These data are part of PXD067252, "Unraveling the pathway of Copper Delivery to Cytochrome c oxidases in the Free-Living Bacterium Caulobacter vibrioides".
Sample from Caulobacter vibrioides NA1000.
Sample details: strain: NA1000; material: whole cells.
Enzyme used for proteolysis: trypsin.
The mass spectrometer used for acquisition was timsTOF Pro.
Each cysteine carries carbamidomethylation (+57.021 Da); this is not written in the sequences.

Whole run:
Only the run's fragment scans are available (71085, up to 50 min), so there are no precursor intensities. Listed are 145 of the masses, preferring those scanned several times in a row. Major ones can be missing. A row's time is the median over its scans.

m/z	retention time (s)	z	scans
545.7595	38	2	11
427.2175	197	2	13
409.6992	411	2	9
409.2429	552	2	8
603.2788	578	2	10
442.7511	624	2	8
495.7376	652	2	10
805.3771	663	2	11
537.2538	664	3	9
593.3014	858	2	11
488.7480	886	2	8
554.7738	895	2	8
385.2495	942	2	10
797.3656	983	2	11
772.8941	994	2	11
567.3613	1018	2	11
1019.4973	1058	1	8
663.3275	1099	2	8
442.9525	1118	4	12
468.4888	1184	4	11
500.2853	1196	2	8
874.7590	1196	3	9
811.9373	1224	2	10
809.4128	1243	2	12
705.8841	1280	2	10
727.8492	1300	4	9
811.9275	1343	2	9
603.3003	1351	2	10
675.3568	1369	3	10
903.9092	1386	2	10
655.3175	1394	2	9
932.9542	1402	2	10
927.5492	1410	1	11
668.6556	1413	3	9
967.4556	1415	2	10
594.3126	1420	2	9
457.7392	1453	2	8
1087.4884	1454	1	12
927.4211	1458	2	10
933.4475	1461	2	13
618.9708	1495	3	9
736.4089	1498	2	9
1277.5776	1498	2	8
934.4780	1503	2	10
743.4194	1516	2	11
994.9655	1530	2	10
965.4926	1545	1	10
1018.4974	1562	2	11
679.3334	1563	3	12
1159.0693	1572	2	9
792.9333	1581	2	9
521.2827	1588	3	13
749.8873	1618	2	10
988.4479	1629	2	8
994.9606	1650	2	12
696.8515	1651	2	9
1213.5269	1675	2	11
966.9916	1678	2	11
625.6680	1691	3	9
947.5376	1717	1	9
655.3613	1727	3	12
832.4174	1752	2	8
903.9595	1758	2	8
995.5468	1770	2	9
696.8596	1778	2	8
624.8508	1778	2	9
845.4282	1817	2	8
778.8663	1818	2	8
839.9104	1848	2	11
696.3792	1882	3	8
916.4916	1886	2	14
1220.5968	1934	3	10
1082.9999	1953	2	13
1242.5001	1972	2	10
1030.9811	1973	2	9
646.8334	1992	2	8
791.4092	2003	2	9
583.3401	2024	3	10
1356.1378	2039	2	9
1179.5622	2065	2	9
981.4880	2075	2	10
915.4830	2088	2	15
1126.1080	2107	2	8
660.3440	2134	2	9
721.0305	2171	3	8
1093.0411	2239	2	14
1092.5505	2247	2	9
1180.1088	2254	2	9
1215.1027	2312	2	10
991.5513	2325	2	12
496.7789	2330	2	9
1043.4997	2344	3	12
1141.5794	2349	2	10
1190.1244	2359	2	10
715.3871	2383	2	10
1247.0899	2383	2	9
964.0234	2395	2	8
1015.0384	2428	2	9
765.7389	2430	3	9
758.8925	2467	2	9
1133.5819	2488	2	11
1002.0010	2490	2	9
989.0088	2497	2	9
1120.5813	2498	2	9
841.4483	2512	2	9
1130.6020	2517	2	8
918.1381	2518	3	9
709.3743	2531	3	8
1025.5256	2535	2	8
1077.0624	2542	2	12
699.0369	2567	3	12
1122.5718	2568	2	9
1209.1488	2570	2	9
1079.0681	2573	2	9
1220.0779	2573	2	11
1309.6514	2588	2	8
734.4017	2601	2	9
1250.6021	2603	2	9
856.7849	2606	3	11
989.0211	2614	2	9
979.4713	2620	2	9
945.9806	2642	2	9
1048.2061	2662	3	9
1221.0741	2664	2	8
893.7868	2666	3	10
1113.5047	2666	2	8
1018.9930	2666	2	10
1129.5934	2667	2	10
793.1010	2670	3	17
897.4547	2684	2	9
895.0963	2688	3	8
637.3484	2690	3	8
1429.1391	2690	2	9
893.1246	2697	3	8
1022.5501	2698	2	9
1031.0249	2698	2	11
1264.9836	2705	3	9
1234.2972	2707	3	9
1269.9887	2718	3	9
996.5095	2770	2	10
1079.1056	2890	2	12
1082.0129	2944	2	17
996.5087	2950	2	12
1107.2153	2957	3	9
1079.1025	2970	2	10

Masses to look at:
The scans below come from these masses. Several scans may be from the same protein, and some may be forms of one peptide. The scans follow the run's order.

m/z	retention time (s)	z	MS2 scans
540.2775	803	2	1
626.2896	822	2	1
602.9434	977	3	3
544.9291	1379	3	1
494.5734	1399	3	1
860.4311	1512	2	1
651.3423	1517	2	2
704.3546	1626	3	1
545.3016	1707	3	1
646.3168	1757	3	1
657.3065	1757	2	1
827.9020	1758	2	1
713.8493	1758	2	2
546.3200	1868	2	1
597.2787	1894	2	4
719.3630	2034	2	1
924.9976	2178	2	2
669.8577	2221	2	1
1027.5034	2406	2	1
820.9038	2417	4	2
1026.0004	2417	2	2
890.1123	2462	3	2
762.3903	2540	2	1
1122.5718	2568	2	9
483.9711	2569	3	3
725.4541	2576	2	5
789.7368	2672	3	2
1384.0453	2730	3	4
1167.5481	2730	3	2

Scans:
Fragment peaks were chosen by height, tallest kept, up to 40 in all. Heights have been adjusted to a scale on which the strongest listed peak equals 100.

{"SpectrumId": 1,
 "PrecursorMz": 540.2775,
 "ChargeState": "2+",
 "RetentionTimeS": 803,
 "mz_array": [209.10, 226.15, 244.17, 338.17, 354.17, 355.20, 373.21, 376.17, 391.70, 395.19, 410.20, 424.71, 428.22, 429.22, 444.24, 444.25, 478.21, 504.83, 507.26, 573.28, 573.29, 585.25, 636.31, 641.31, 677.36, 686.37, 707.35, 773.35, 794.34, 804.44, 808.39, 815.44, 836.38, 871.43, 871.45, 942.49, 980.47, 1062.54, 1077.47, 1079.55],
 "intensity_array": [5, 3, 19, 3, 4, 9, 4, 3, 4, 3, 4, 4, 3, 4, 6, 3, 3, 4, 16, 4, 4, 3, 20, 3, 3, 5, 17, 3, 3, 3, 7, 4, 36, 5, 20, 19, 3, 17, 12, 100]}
Call: HAGQIEAEPK
Certainty: secure, 99%
Protein: PepSY-associated transmembrane protein (CCNA_03155, A0A0H3CCE6)
Annotated peaks:
209.10 b2
226.15 y2-H2O
244.17 y2
354.17 b7^2
355.20 y3-H2O
373.21 y3
376.17 b4-H2O
444.25 y4
507.26 b5
573.29 y5
636.31 b6
686.37 y6
707.35 b7
808.39 a8
836.38 b8
871.45 y8
942.49 y9
1079.55 parent

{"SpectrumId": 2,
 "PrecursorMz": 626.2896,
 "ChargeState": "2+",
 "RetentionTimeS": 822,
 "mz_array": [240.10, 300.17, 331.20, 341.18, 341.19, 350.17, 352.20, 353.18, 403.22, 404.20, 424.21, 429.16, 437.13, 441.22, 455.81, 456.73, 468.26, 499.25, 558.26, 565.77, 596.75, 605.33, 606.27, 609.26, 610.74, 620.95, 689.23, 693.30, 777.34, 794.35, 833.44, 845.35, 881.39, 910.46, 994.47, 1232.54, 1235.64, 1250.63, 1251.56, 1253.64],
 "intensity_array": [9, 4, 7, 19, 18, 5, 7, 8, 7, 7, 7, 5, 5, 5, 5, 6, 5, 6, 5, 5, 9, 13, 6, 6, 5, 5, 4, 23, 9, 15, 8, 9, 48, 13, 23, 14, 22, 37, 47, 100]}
Call: EQLSTSEENSK
Certainty: secure, 99%
Protein: Alpha-S2-casein (CSN1S2, P02663, Bos taurus), a common contaminant
Annotated peaks:
240.10 b2-H2O
353.18 b3-H2O
606.27 y5
693.30 y6
794.35 y7
881.39 y8
994.47 y9
1251.56 parent

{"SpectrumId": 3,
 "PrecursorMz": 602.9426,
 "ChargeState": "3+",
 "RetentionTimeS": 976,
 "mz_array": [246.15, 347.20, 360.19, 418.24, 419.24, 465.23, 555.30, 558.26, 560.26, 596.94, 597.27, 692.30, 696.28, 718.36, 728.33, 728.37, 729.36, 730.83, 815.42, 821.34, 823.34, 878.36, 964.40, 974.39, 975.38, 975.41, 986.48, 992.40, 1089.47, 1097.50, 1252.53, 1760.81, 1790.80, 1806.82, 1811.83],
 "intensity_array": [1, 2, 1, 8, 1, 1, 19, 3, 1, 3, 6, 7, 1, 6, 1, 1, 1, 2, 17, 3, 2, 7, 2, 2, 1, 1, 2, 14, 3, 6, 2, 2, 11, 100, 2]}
Call: QRYEDEGNPYHATAR
Certainty: secure, 99%
Protein: Methylcrotonyl-CoA carboxylase carboxyl transferase subunit (CCNA_02252, A0A0H3CBL1)
Annotated peaks:
246.15 y2
347.20 y3
418.24 y4
465.23 y8^2
555.30 y5
558.26 y10^2
560.26 y14^3
596.94 parent-H2O^3
597.27 parent-NH3^3
692.30 b5
718.36 y6
815.42 y7
821.34 b6
878.36 b7
974.39 b8-H2O
975.38 b8-NH3
986.48 y9
992.40 b8
1089.47 b9
1097.50 y10-H2O
1252.53 b10
1806.82 parent

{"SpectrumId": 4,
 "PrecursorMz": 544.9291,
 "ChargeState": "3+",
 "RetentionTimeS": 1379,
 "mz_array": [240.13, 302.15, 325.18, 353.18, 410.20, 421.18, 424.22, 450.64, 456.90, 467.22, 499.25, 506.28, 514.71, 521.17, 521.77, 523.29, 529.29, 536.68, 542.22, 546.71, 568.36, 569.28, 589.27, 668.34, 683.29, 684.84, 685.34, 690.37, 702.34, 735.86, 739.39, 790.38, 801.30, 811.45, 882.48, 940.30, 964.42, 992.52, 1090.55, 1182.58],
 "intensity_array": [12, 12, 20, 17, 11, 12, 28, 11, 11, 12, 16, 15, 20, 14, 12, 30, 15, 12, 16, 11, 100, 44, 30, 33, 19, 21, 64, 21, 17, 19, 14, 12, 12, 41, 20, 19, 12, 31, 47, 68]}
Call: YTWGDQAQDPAKPR
Certainty: probable, 90%
Protein: Formylglycine-generating sulfatase (CCNA_01231, A0A0H3C7M5)
Annotated peaks:
568.36 y5
684.84 y12^2
811.45 y7
882.48 y8
992.52 y9-H2O
1182.58 y11

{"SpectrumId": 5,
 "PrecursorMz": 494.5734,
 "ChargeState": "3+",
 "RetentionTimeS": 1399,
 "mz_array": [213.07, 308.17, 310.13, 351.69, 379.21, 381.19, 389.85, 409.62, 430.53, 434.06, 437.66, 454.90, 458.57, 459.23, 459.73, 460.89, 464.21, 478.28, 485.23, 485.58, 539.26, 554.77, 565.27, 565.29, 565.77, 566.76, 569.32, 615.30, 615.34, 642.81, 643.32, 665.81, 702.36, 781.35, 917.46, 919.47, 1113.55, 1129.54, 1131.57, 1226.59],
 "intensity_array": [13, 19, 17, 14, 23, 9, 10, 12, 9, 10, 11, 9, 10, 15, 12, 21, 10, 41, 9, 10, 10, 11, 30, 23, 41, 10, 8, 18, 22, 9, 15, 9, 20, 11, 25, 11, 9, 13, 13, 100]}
Call: TPGPPDSGASHVGFR
Certainty: secure, 99%
Protein: Formylglycine-generating sulfatase (CCNA_01231, A0A0H3C7M5)
Annotated peaks:
308.17 y5^2
351.69 y6^2
379.21 y3
381.19 internal SHVG
459.23 y9^2
460.89 y14^3
478.28 y4
565.27 b6
615.34 y5
702.36 y6
917.46 y9
1129.54 y11
1226.59 y12

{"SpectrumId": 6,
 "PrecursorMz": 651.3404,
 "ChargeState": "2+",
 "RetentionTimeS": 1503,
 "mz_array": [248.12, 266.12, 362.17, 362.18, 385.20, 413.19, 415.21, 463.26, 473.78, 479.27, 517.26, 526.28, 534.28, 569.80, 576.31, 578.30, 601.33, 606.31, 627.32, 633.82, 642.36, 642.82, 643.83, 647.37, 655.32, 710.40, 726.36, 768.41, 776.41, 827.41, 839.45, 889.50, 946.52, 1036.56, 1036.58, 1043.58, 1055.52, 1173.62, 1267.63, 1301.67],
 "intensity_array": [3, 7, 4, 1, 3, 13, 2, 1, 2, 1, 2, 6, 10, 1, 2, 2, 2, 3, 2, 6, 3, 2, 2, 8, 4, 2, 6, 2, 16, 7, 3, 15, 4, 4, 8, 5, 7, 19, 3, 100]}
Call: GAHFIELACKR
Certainty: secure, 99%
Protein: Methylcrotonyl-CoA carboxylase carboxyl transferase subunit (CCNA_02252, A0A0H3CBL1)
Annotated peaks:
248.12 b3-H2O
266.12 b3
385.20 a4
413.19 b4
517.26 y4-NH3
526.28 b5
534.28 y4
578.30 y9-H2O^2
627.32 a6
642.82 parent-NH3^2
647.37 y5
655.32 b6
768.41 b7
776.41 y6
839.45 b8
889.50 y7
1036.56 y8
1173.62 y9
1301.67 parent

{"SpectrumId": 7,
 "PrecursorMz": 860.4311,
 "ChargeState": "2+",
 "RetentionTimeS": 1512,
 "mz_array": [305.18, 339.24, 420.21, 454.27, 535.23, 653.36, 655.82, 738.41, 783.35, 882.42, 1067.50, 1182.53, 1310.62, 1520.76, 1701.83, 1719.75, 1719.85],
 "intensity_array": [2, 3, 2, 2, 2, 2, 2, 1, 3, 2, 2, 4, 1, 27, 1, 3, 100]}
Call: none found

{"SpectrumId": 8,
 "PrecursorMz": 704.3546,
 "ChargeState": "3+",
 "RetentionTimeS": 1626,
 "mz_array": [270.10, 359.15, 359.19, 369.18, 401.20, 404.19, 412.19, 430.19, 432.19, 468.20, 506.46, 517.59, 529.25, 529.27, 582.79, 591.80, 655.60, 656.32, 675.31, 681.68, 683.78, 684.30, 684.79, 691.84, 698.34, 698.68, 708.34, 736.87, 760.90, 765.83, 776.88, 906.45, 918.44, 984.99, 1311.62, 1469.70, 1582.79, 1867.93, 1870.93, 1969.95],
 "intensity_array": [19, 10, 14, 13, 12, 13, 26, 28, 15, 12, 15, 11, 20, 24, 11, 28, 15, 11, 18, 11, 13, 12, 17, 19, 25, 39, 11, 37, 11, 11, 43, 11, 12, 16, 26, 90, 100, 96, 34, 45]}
Call: AATGEVISAEELGGAETHGRR
Certainty: probable, 90%
Protein: Methylcrotonyl-CoA carboxylase carboxyl transferase subunit (CCNA_02252, A0A0H3CBL1)
Annotated peaks:
401.20 internal ISAE
412.19 b5-H2O
430.19 b5
529.27 b6
582.79 y11-H2O^2
591.80 y11^2
656.32 y12^2
691.84 y13^2
698.34 parent-H2O^3
698.68 parent-NH3^3
984.99 y19^2
1311.62 y12
1469.70 y14
1582.79 y15
1867.93 y18

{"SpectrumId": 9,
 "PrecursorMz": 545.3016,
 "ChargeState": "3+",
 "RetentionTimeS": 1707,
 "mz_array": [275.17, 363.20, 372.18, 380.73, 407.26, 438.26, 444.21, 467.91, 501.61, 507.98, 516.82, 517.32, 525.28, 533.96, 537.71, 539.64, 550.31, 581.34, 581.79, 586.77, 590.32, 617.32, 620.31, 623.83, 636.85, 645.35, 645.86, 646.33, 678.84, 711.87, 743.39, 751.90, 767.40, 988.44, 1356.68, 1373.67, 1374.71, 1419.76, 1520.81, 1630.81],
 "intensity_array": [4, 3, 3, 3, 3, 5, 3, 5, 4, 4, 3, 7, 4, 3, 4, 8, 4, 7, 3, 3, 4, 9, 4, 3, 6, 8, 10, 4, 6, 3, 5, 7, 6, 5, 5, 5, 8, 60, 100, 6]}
Call: LTEEEKNRLNFLK
Certainty: secure, 99%
Protein: Alpha-S2-casein (CSN1S2, P02663, Bos taurus), a common contaminant
Annotated peaks:
372.18 internal EKN
407.26 y3
516.82 y8^2
581.34 y9^2
636.85 y10-H2O^2
645.86 y10^2
678.84 b11-H2O^2
751.90 y12-H2O^2
1356.68 b11-H2O
1374.71 b11
1419.76 y11
1520.81 y12

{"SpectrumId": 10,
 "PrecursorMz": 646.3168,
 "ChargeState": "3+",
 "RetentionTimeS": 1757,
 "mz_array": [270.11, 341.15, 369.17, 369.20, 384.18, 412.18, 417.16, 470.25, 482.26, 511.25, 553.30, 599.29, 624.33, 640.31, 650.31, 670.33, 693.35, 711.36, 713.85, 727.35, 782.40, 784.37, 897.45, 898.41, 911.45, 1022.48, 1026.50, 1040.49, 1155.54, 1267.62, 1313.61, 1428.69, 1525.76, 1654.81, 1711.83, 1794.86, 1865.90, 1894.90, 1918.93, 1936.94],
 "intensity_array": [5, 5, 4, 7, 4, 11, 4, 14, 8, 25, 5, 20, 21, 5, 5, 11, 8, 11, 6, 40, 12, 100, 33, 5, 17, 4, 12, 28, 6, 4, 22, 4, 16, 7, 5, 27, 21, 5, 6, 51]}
Call: AAT(-18.01)GEVISAEELGGAETHGR
Certainty: favoured, 75%
Competing matches: AATGE(-18.01)VISAEELGGAETHGR (outside chance, 10%); something else (outside chance, 15%)
Protein: Methylcrotonyl-CoA carboxylase carboxyl transferase subunit (CCNA_02252, A0A0H3CBL1)
Annotated peaks (first sequence):
270.11 internal T(-18.01)GE
369.17 internal T(-18.01)GEV
369.20 y3
384.18 a5
412.18 b5
417.16 internal SAEE
470.25 y4
511.25 b6
599.29 y5
624.33 b7
640.31 parent-H2O^3
670.33 y6
693.35 b8-H2O
711.36 b8
713.85 y14^2
727.35 y7
782.40 b9
784.37 y8
897.45 y9
911.45 b10
1022.48 b11-H2O
1026.50 y10
1040.49 b11
1155.54 y11
1267.62 b14
1313.61 y13
1525.76 y15
1654.81 y16
1711.83 y17
1794.86 y18
1865.90 y19
1936.94 parent

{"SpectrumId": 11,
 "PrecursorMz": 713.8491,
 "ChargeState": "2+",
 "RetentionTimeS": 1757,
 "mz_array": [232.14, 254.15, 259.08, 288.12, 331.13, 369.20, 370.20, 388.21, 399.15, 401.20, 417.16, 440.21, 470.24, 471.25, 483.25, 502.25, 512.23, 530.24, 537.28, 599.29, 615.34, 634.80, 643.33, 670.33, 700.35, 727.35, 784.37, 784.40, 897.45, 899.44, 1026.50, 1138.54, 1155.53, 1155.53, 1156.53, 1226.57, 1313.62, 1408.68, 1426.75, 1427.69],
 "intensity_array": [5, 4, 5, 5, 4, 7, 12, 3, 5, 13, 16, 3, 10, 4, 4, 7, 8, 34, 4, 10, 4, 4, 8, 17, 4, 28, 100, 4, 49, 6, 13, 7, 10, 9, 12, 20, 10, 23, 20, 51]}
Call: ISAEELGGAETHGR
Certainty: secure, 99%
Protein: Methylcrotonyl-CoA carboxylase carboxyl transferase subunit (CCNA_02252, A0A0H3CBL1)
Annotated peaks:
232.14 y2
254.15 b3-H2O
369.20 y3
401.20 b4
417.16 internal SAEE
470.24 y4
502.25 a5
512.23 b5-H2O
530.24 b5
599.29 y5
643.33 b6
670.33 y6
700.35 b7
727.35 y7
784.37 y8
897.45 y9
1026.50 y10
1155.53 y11
1156.53 y11 isotope
1226.57 y12
1313.62 y13

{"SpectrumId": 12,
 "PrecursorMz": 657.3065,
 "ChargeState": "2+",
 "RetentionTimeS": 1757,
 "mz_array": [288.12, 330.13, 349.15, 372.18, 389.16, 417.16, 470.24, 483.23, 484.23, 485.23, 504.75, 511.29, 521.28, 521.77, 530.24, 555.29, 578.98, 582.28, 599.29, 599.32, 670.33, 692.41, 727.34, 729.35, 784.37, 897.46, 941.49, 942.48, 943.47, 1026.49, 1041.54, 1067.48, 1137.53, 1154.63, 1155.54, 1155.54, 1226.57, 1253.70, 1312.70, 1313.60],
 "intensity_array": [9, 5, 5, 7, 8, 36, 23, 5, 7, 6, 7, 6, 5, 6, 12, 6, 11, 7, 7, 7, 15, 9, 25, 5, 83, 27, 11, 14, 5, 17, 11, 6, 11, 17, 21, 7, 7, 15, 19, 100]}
Against scan 11, the neutral mass is about 113.09 Da lighter. Recurring here: that scan's y5, y6, y7, y8, y9, y10, y11 and y12. Moved by the same mass: that scan's b4 to 288.12 (b3 here), b5 to 417.16 (b4 here), b6 to 530.24 (b5 here).
Call: SAEELGGAETHGR
Certainty: secure, 99%
Protein: Methylcrotonyl-CoA carboxylase carboxyl transferase subunit (CCNA_02252, A0A0H3CBL1)
Annotated peaks:
288.12 b3
330.13 internal AEE
417.16 b4
470.24 y4
504.75 y10-H2O^2
530.24 b5
599.29 y5
670.33 y6
727.34 y7
784.37 y8
897.46 y9
1026.49 y10
1137.53 y11-H2O
1155.54 y11
1226.57 y12
1313.60 parent

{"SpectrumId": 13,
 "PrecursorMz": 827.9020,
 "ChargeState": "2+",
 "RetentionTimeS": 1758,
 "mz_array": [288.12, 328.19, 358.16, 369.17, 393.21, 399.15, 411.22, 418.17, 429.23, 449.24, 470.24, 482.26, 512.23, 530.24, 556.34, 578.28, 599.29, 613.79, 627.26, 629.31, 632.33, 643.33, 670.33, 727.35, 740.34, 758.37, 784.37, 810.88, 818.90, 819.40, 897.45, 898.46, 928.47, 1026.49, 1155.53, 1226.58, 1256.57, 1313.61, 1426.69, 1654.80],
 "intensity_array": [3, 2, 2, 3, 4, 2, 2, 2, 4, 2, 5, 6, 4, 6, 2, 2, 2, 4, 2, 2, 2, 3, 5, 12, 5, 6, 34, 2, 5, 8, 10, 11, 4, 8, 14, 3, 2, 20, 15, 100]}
Compared with scan 11, this peptide measures about 228.11 Da heavier. Shared peaks include that scan's y6, y7, y8, y9, y10, y11, y12 and y13. Moved by the same mass: scan 11's b4 to 629.31 (b6 here), b5 to 758.37 (b7 here), b7 to 928.47 (b9 here).
Call: EVISAEELGGAETHGR
Certainty: secure, 99%
Protein: Methylcrotonyl-CoA carboxylase carboxyl transferase subunit (CCNA_02252, A0A0H3CBL1)
Annotated peaks:
411.22 b4-H2O
429.23 b4
449.24 y9^2
470.24 y4
482.26 b5-H2O
578.28 y11^2
599.29 y5
613.79 y12^2
629.31 b6
670.33 y6
727.35 y7
740.34 b7-H2O
758.37 b7
784.37 y8
818.90 parent-H2O^2
819.40 parent-NH3^2
897.45 y9
928.47 b9
1026.49 y10
1155.53 y11
1226.58 y12
1313.61 y13
1426.69 y14
1654.80 parent

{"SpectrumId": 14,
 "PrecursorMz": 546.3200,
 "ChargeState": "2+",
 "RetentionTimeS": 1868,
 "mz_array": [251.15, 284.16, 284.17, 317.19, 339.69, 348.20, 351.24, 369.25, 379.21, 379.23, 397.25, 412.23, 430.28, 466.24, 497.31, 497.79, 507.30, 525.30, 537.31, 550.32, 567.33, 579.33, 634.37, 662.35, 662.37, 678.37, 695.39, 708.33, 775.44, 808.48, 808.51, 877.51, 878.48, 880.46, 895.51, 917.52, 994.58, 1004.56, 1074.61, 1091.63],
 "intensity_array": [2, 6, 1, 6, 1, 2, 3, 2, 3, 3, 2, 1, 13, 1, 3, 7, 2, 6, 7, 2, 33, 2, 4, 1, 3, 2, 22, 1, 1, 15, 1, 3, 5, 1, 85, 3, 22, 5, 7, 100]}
Call: PVSLQHLAAR
Certainty: secure, 99%
Protein: Division plane positioning ATPase MipZ (mipZ, A0A0H3CA70)
Annotated peaks:
251.15 internal HL
284.16 b3
284.17 y5^2
317.19 y3
339.69 y6-NH3^2
348.20 y6^2
369.25 a4
379.21 internal LQH
379.23 b4-H2O
397.25 b4
430.28 y4
466.24 internal SLQH
497.31 a5
497.79 y9^2
507.30 b5-H2O
525.30 b5
537.31 parent-H2O^2
550.32 y5-NH3
567.33 y5
634.37 a6
662.37 b6
678.37 y6-NH3
695.39 y6
775.44 b7
808.48 y7
877.51 y8-H2O
878.48 y8-NH3
895.51 y8
917.52 b9
994.58 y9
1091.63 parent

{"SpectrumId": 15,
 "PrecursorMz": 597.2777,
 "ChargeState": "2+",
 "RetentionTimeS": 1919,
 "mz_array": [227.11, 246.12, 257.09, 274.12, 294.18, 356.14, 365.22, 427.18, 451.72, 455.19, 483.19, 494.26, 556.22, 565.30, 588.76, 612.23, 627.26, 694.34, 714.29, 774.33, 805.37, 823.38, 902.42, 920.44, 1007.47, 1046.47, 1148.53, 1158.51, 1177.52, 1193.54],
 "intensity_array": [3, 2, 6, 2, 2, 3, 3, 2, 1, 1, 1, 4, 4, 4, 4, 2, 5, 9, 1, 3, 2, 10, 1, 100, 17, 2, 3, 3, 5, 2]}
Call: WSPEEAEAFK
Certainty: secure, 99%
Protein: Methylcrotonyl-CoA carboxylase carboxyl transferase subunit (CCNA_02252, A0A0H3CBL1)
Annotated peaks:
246.12 a2
274.12 b2
294.18 y2
356.14 internal PEE
365.22 y3
427.18 internal PEEA
451.72 y8-H2O^2
494.26 y4
556.22 internal PEEAE
565.30 y5
588.76 parent-NH3^2
627.26 internal PEEAEA
694.34 y6
805.37 y7-H2O
823.38 y7
902.42 y8-H2O
920.44 y8
1007.47 y9
1193.54 parent

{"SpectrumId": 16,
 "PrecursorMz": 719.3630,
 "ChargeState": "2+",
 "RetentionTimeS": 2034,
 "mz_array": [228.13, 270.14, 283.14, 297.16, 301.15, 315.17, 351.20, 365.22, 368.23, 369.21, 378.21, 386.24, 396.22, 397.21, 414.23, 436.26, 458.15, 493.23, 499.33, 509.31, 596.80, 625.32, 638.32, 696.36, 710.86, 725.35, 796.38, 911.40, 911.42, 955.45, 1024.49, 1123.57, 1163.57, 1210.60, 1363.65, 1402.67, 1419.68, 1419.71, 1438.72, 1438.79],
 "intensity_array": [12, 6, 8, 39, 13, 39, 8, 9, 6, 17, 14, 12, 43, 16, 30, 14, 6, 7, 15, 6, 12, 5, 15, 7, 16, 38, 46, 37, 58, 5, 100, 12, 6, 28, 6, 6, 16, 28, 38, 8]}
Call: LNSVIDASSDAFAK
Certainty: secure, 99%
Protein: Methylcrotonyl-CoA carboxylase carboxyl transferase subunit (CCNA_02252, A0A0H3CBL1)
Annotated peaks:
228.13 b2
297.16 b3-H2O
315.17 b3
365.22 y3
386.24 a4
396.22 b4-H2O
397.21 b4-NH3
414.23 b4
436.26 y4
509.31 b5-H2O
596.80 y12-H2O^2
625.32 b6-NH3
638.32 y6
696.36 b7-NH3
710.86 parent-NH3^2
725.35 y7
796.38 y8
911.42 y9
1024.49 y10
1123.57 y11
1210.60 y12

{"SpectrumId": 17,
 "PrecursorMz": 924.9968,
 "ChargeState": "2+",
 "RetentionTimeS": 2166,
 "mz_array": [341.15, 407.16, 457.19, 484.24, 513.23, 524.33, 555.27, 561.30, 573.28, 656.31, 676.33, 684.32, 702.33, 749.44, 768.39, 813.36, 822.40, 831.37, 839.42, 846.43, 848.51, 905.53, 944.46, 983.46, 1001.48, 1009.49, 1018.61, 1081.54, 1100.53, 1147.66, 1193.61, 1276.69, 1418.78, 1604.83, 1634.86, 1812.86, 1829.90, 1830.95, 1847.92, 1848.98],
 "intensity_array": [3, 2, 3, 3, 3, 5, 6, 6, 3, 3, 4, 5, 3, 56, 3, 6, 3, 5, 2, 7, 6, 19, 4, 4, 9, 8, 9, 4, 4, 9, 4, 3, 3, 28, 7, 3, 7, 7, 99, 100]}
Call: TISEAAEELGVPQHVLR
Certainty: secure, 99%
Protein: MerR-family transcriptional regulator (CCNA_01434, A0A0H3C832)
Annotated peaks:
484.24 b5-H2O
524.33 y4
555.27 b6-H2O
573.28 b6
684.32 b7-H2O
702.33 b7
749.44 y6
813.36 b8-H2O
831.37 b8
848.51 y7
905.53 y8
944.46 b9
983.46 b10-H2O
1001.48 b10
1018.61 y9
1100.53 b11
1147.66 y10
1276.69 y11
1418.78 y13
1634.86 y15
1848.98 parent

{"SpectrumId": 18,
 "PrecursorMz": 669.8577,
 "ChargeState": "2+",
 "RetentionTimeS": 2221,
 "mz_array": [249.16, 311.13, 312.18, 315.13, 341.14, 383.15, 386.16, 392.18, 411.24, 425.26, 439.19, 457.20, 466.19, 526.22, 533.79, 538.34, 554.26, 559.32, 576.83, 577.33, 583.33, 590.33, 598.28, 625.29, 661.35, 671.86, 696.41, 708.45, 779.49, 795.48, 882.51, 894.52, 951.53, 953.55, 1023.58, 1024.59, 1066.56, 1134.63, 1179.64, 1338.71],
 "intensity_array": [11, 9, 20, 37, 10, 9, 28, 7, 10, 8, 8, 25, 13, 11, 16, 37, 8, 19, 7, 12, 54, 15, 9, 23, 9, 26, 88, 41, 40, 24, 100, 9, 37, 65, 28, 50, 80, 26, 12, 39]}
Call: GEQAASVLATVHR
Certainty: secure, 99%
Protein: Methylcrotonyl-CoA carboxylase carboxyl transferase subunit (CCNA_02252, A0A0H3CBL1)
Annotated peaks:
312.18 y2
315.13 b3
386.16 b4
411.24 y3
439.19 b5-H2O
457.20 b5
526.22 b6-H2O
576.83 y11^2
583.33 y5
625.29 b7-H2O
661.35 parent-NH3^2
696.41 y6
795.48 y7
882.51 y8
953.55 y9
1024.59 y10
1134.63 y11-H2O
1338.71 parent

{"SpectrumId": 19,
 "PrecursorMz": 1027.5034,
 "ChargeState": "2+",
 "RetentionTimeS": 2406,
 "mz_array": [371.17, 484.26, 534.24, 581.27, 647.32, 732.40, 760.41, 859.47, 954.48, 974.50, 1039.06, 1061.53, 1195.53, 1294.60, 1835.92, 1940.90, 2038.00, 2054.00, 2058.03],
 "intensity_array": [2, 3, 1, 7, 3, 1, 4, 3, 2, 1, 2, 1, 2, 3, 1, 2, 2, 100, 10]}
Call: LPCLYLVDSGGANLPHQAE
Certainty: secure, 99%
Protein: Methylcrotonyl-CoA carboxylase carboxyl transferase subunit (CCNA_02252, A0A0H3CBL1)
Annotated peaks:
371.17 b3
484.26 b4
581.27 y5
647.32 b5
760.41 b6
859.47 b7
974.50 b8
1061.53 b9
1195.53 y12
1294.60 y13
1835.92 b17
1940.90 y18
2054.00 parent

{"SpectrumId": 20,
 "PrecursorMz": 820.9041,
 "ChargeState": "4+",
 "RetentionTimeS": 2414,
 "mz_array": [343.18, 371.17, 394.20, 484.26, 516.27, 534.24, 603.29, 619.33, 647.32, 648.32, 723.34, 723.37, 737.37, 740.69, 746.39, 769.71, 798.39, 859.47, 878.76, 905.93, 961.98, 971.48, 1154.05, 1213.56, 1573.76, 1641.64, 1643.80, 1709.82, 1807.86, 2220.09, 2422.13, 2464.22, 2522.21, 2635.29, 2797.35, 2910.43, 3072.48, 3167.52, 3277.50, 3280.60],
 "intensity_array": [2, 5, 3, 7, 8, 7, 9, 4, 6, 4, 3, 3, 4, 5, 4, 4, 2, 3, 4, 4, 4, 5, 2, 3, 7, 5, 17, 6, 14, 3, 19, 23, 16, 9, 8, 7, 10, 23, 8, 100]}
Relative to scan 19, this peptide measures about 1226.60 Da heavier. The peaks in common include scan 19's b3, b4, b5 and b7. Moved by the same mass: scan 19's y5 to 1807.86 (y15 here), y12 to 2422.13 (y22 here), y18 to 3167.52 (y28 here).
Call: LPCLYLVDSGGANLPHQAEVFPDRDHFGR
Certainty: probable, 90%
Protein: Methylcrotonyl-CoA carboxylase carboxyl transferase subunit (CCNA_02252, A0A0H3CBL1)
Annotated peaks:
343.18 a3
371.17 b3
394.20 y6^2
484.26 b4
516.27 y4
534.24 internal PCLY
603.29 y15^3
619.33 a5
647.32 b5
723.34 y12^2
740.69 y20^3
746.39 internal PCLYLV
769.71 y21^3
859.47 b7
878.76 y24^3
1154.05 y21^2
1573.76 y13
1807.86 y15
2220.09 y20
2422.13 y22
2797.35 y25
2910.43 y26
3167.52 y28
3280.60 parent

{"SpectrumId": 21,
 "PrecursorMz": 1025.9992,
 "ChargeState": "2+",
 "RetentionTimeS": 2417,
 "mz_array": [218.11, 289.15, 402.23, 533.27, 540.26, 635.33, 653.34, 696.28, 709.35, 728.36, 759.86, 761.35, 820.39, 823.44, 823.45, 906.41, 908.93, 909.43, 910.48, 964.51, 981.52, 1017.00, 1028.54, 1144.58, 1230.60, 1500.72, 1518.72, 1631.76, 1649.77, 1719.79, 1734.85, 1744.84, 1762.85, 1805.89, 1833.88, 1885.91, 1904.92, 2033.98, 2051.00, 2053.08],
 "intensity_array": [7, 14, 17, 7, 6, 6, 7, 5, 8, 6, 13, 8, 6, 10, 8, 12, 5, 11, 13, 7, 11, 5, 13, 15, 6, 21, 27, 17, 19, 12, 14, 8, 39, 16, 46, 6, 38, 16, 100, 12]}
Call: ALMHSLGLSAYSGETMLAAQ
Certainty: secure, 99%
Protein: Division plane positioning ATPase MipZ (mipZ, A0A0H3CA70)
Annotated peaks:
218.11 y2
289.15 y3
402.23 y4
533.27 y5
540.26 b5
635.33 b6-H2O
653.34 b6
709.35 b14^2
759.86 b15^2
820.39 y8
823.45 b8
910.48 b9
981.52 b10
1017.00 parent-H2O^2
1144.58 b11
1500.72 b15-H2O
1518.72 b15
1631.76 b16-H2O
1649.77 b16
1734.85 a17
1744.84 b17-H2O
1762.85 b17
1805.89 a18
1833.88 b18
1904.92 b19
2051.00 parent

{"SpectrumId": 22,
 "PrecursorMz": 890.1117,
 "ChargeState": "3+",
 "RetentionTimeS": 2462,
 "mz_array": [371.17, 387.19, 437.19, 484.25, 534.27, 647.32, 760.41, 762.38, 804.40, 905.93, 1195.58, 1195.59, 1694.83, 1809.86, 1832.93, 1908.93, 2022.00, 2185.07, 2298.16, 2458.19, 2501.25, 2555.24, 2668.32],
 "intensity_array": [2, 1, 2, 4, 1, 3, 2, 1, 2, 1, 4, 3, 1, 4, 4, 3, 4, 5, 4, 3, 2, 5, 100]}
Relative to scan 20, the neutral mass is about 612.27 Da lighter. Shared peaks include scan 20's b3, b4 and b5. Moved by the same mass: that scan's y15 to 1195.58 (y10 here), y22 to 1809.86 (y17 here), y25 to 2185.07 (y20 here), y26 to 2298.16 (y21 here), y28 to 2555.24 (y23 here).
Call: LPCLYLVDSGGANLPHQAEVFPDR
Certainty: secure, 99%
Protein: Methylcrotonyl-CoA carboxylase carboxyl transferase subunit (CCNA_02252, A0A0H3CBL1)
Annotated peaks:
371.17 b3
387.19 y3
437.19 internal CLY
484.25 b4
534.27 y4
647.32 b5
760.41 b6
762.38 y6
804.40 y15^2
1195.58 y10
1694.83 y16
1809.86 y17
1908.93 y18
2022.00 y19
2185.07 y20
2298.16 y21
2458.19 y22
2555.24 y23
2668.32 parent

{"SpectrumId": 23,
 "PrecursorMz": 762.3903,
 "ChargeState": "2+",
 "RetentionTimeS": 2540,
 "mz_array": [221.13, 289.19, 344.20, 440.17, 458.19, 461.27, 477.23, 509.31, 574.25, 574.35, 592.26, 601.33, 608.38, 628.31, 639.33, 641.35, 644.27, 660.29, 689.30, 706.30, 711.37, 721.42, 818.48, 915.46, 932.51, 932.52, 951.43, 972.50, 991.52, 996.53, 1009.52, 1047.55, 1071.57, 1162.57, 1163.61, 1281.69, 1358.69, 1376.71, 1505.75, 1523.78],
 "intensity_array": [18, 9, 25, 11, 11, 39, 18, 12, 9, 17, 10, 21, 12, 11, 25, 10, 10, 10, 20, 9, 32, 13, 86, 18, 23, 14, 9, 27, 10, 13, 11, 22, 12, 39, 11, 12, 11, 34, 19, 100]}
Call: unassigned

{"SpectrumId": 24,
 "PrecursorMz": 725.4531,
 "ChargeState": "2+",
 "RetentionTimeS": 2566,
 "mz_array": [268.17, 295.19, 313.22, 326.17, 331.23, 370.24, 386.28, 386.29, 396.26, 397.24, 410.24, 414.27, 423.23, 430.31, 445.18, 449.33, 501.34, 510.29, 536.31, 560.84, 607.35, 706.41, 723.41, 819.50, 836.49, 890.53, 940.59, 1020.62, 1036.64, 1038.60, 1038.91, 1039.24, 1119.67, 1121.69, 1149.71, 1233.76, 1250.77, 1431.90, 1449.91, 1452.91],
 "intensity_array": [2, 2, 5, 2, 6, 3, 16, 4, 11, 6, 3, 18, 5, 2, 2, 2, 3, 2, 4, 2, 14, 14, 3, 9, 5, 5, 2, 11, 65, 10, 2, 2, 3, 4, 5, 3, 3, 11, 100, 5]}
Call: KATLPPDLLAVLAK
Certainty: secure, 99%
Protein: PepSY-associated transmembrane protein (CCNA_03155, A0A0H3CCE6)
Annotated peaks:
313.22 y3-H2O
326.17 internal PDL
331.23 y3
386.28 a4
396.26 b4-H2O
397.24 b4-NH3
414.27 b4
423.23 internal LPPD
430.31 y4
501.34 y5
536.31 internal PPDLL
723.41 b7
836.49 b8
1020.62 b10
1036.64 y10
1119.67 b11
1149.71 y11
1233.76 y12-NH3
1250.77 y12
1449.91 parent

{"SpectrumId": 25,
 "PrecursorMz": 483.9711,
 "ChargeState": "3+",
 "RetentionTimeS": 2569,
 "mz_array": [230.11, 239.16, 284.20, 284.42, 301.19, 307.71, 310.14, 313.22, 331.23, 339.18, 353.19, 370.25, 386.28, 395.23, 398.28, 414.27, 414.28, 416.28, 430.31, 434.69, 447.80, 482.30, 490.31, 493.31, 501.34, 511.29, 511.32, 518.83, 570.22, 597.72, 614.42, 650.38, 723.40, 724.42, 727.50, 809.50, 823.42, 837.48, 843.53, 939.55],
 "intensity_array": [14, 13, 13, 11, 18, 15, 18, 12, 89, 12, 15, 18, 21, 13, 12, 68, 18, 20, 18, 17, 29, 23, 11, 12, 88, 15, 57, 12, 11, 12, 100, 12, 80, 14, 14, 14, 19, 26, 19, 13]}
The same neutral mass as scan 24, in a different charge state and at about the same time. Shared peaks include scan 24's b4, b7, y3, y4 and y5.
Call: KATLPPDLLAVLAK
Certainty: secure, 99%
Protein: PepSY-associated transmembrane protein (CCNA_03155, A0A0H3CCE6)
Annotated peaks:
301.19 b3
307.71 y6^2
313.22 y3-H2O
331.23 y3
353.19 b7-H2O^2
414.27 b4
430.31 y4
493.31 b5-H2O
501.34 y5
511.32 b5
614.42 y6
723.40 b7
727.50 y7

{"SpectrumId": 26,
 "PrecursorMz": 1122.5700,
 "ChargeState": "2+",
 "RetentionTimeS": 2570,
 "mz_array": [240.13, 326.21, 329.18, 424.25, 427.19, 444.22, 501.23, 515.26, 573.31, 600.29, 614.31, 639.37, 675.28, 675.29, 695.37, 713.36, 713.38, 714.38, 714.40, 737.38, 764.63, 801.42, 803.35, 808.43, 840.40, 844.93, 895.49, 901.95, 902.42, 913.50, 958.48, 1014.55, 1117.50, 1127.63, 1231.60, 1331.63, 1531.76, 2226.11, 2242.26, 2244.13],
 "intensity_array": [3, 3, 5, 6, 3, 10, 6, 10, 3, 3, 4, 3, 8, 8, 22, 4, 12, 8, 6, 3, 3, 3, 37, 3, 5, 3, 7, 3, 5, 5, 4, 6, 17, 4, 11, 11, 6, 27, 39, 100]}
Call: not identified
Seems to contain ions of: GSIALNGVSLTLNTVGACAPDGR (2+), giving b4 329.18, y4 444.22, y6 675.29, y8 803.35, y9 902.42, y11 1117.50, y13 1331.63, y15 1531.76

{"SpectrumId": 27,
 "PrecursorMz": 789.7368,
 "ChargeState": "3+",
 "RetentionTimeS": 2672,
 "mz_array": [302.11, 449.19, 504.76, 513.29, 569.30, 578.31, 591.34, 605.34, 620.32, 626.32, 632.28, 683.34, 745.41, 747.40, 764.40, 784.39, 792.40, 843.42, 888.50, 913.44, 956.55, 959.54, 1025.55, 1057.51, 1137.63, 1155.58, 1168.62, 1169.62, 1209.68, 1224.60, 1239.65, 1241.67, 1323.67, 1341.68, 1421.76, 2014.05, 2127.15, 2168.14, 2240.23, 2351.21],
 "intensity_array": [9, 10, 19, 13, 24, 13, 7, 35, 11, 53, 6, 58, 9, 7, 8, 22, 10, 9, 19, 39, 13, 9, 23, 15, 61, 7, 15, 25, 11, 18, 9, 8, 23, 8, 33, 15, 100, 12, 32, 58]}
Call: DWFKPGLDPVSVLETGGPPEAR
Certainty: uncertain, 45%
Competing matches: DWFKPGLDPVSVIETGGPPEAR (uncertain, 45%)
Protein: Formylglycine-generating sulfatase (CCNA_01231, A0A0H3C7M5)
Annotated peaks (first sequence):
302.11 b2
504.76 y10-H2O^2
569.30 y5
626.32 y6
683.34 y7
784.39 y8
792.40 b14^2
913.44 y9
1155.58 b10
1224.60 b11-H2O
1323.67 b12-H2O
1341.68 b12

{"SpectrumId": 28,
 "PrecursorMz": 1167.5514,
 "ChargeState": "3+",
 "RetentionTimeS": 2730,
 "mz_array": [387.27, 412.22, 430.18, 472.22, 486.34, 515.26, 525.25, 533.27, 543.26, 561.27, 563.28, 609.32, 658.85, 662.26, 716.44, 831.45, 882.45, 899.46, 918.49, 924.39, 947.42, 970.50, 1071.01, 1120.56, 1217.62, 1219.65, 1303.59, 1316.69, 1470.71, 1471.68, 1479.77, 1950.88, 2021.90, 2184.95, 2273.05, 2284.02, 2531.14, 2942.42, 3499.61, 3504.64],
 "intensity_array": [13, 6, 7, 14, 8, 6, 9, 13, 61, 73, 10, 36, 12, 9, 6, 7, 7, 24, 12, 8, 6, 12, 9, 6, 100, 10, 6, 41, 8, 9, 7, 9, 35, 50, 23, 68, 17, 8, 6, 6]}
Call: MSAASIPQIACVMGSCTAGGAYVPAMSDETVIVR
Certainty: probable, 90%
Protein: Methylcrotonyl-CoA carboxylase carboxyl transferase subunit (CCNA_02252, A0A0H3CBL1)
Annotated peaks:
387.27 y3
430.18 b5-H2O
486.34 y4
543.26 b6-H2O
561.27 b6
609.32 y11^2
658.85 y12^2
716.44 y6
831.45 y7
882.45 b9-NH3
899.46 b9
918.49 y8
970.50 b10
1071.01 y21^2
1120.56 y10
1217.62 y11
1316.69 y12
1470.71 y28^2
1479.77 y13
1950.88 b20
2021.90 b21
2184.95 b22
2284.02 b23
2531.14 y24

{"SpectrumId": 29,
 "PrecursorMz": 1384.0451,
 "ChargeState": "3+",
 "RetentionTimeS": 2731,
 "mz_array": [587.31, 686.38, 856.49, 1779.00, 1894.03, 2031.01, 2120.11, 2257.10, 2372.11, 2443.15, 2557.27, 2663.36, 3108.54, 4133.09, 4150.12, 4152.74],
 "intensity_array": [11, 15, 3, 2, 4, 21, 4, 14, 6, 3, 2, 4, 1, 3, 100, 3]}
Call: SIVANLNTTKPDQLVLADPEPPAYDPEELYGIVPTDVR
Certainty: uncertain, 60%
Competing matches: something else (uncertain, 40%)
Protein: Methylcrotonyl-CoA carboxylase carboxyl transferase subunit (CCNA_02252, A0A0H3CBL1), if the peptide is right
Annotated peaks:
587.31 y5
686.38 y6
856.49 y8
1779.00 b17
1894.03 b18
2031.01 y18
2120.11 b20
2257.10 y20
2372.11 y21
2443.15 y22
2663.36 b25
3108.54 y28
4150.12 parent

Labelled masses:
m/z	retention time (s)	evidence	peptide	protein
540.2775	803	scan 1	HAGQIEAEPK	PepSY-associated transmembrane protein (A0A0H3CCE6)
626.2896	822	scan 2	EQLSTSEENSK	CSN1S2 of Bos taurus, a contaminant
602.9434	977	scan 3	QRYEDEGNPYHATAR	Methylcrotonyl-CoA carboxylase carboxyl transferase subunit (A0A0H3CBL1)
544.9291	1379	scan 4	YTWGDQAQDPAKPR	Formylglycine-generating sulfatase (A0A0H3C7M5)
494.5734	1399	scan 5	TPGPPDSGASHVGFR	Formylglycine-generating sulfatase (A0A0H3C7M5)
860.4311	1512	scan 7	unknown	-
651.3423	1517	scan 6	GAHFIELACKR	Methylcrotonyl-CoA carboxylase carboxyl transferase subunit (A0A0H3CBL1)
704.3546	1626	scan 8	AATGEVISAEELGGAETHGRR	Methylcrotonyl-CoA carboxylase carboxyl transferase subunit (A0A0H3CBL1)
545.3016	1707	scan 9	LTEEEKNRLNFLK	CSN1S2 of Bos taurus, a contaminant
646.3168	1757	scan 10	AAT(-18.01)GEVISAEELGGAETHGR (site uncertain)	Methylcrotonyl-CoA carboxylase carboxyl transferase subunit (A0A0H3CBL1)
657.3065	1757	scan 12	SAEELGGAETHGR	Methylcrotonyl-CoA carboxylase carboxyl transferase subunit (A0A0H3CBL1)
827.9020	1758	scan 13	EVISAEELGGAETHGR	Methylcrotonyl-CoA carboxylase carboxyl transferase subunit (A0A0H3CBL1)
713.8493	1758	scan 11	ISAEELGGAETHGR	Methylcrotonyl-CoA carboxylase carboxyl transferase subunit (A0A0H3CBL1)
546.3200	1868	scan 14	PVSLQHLAAR	mipZ
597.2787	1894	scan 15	WSPEEAEAFK	Methylcrotonyl-CoA carboxylase carboxyl transferase subunit (A0A0H3CBL1)
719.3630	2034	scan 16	LNSVIDASSDAFAK	Methylcrotonyl-CoA carboxylase carboxyl transferase subunit (A0A0H3CBL1)
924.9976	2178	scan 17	TISEAAEELGVPQHVLR	MerR-family transcriptional regulator (A0A0H3C832)
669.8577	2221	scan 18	GEQAASVLATVHR	Methylcrotonyl-CoA carboxylase carboxyl transferase subunit (A0A0H3CBL1)
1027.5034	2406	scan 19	LPCLYLVDSGGANLPHQAE	Methylcrotonyl-CoA carboxylase carboxyl transferase subunit (A0A0H3CBL1)
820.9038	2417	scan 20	LPCLYLVDSGGANLPHQAEVFPDRDHFGR	Methylcrotonyl-CoA carboxylase carboxyl transferase subunit (A0A0H3CBL1)
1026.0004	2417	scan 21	ALMHSLGLSAYSGETMLAAQ	mipZ
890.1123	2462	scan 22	LPCLYLVDSGGANLPHQAEVFPDR	Methylcrotonyl-CoA carboxylase carboxyl transferase subunit (A0A0H3CBL1)
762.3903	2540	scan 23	unknown	-
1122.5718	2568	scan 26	unknown	-
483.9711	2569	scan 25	KATLPPDLLAVLAK	PepSY-associated transmembrane protein (A0A0H3CCE6)
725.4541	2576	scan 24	KATLPPDLLAVLAK	PepSY-associated transmembrane protein (A0A0H3CCE6)
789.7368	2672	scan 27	DWFKPGLDPVSVLETGGPPEAR (I or L uncertain)	Formylglycine-generating sulfatase (A0A0H3C7M5)
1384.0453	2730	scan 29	SIVANLNTTKPDQLVLADPEPPAYDPEELYGIVPTDVR (uncertain)	Methylcrotonyl-CoA carboxylase carboxyl transferase subunit (A0A0H3CBL1), if the peptide is right
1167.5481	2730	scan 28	MSAASIPQIACVMGSCTAGGAYVPAMSDETVIVR	Methylcrotonyl-CoA carboxylase carboxyl transferase subunit (A0A0H3CBL1)

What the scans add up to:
- Scans 1, 24 and 25: 2 peptides of PepSY-associated transmembrane protein (CCNA_03155, A0A0H3CCE6). These scans cover residues 44-53 and 58-71 of its 209 residues.
- Scans 2 and 9: 2 peptides of Alpha-S2-casein (CSN1S2, P02663, Bos taurus), a common contaminant. These scans cover residues 141-151 and 168-180 of its 222 residues.
- Scans 3, 6, 8, 10, 11, 12, 13, 15, 16, 18, 19, 20, 22 and 28: 14 peptides of Methylcrotonyl-CoA carboxylase carboxyl transferase subunit (CCNA_02252, A0A0H3CBL1). These scans cover residues 4-17, 137-165, 173-206, 221-241, 356-366, 447-459, 464-473 and 478-492 of its 530 residues. Scan 29 may belong here too.
- Scans 4, 5 and 27: 3 peptides of Formylglycine-generating sulfatase (CCNA_01231, A0A0H3C7M5). These scans cover residues 200-213, 261-282 and 317-331 of its 338 residues.
- Scans 14 and 21: 2 peptides of Division plane positioning ATPase MipZ (mipZ, A0A0H3CA70). These scans cover residues 245-254 and 259-278 of its 278 residues.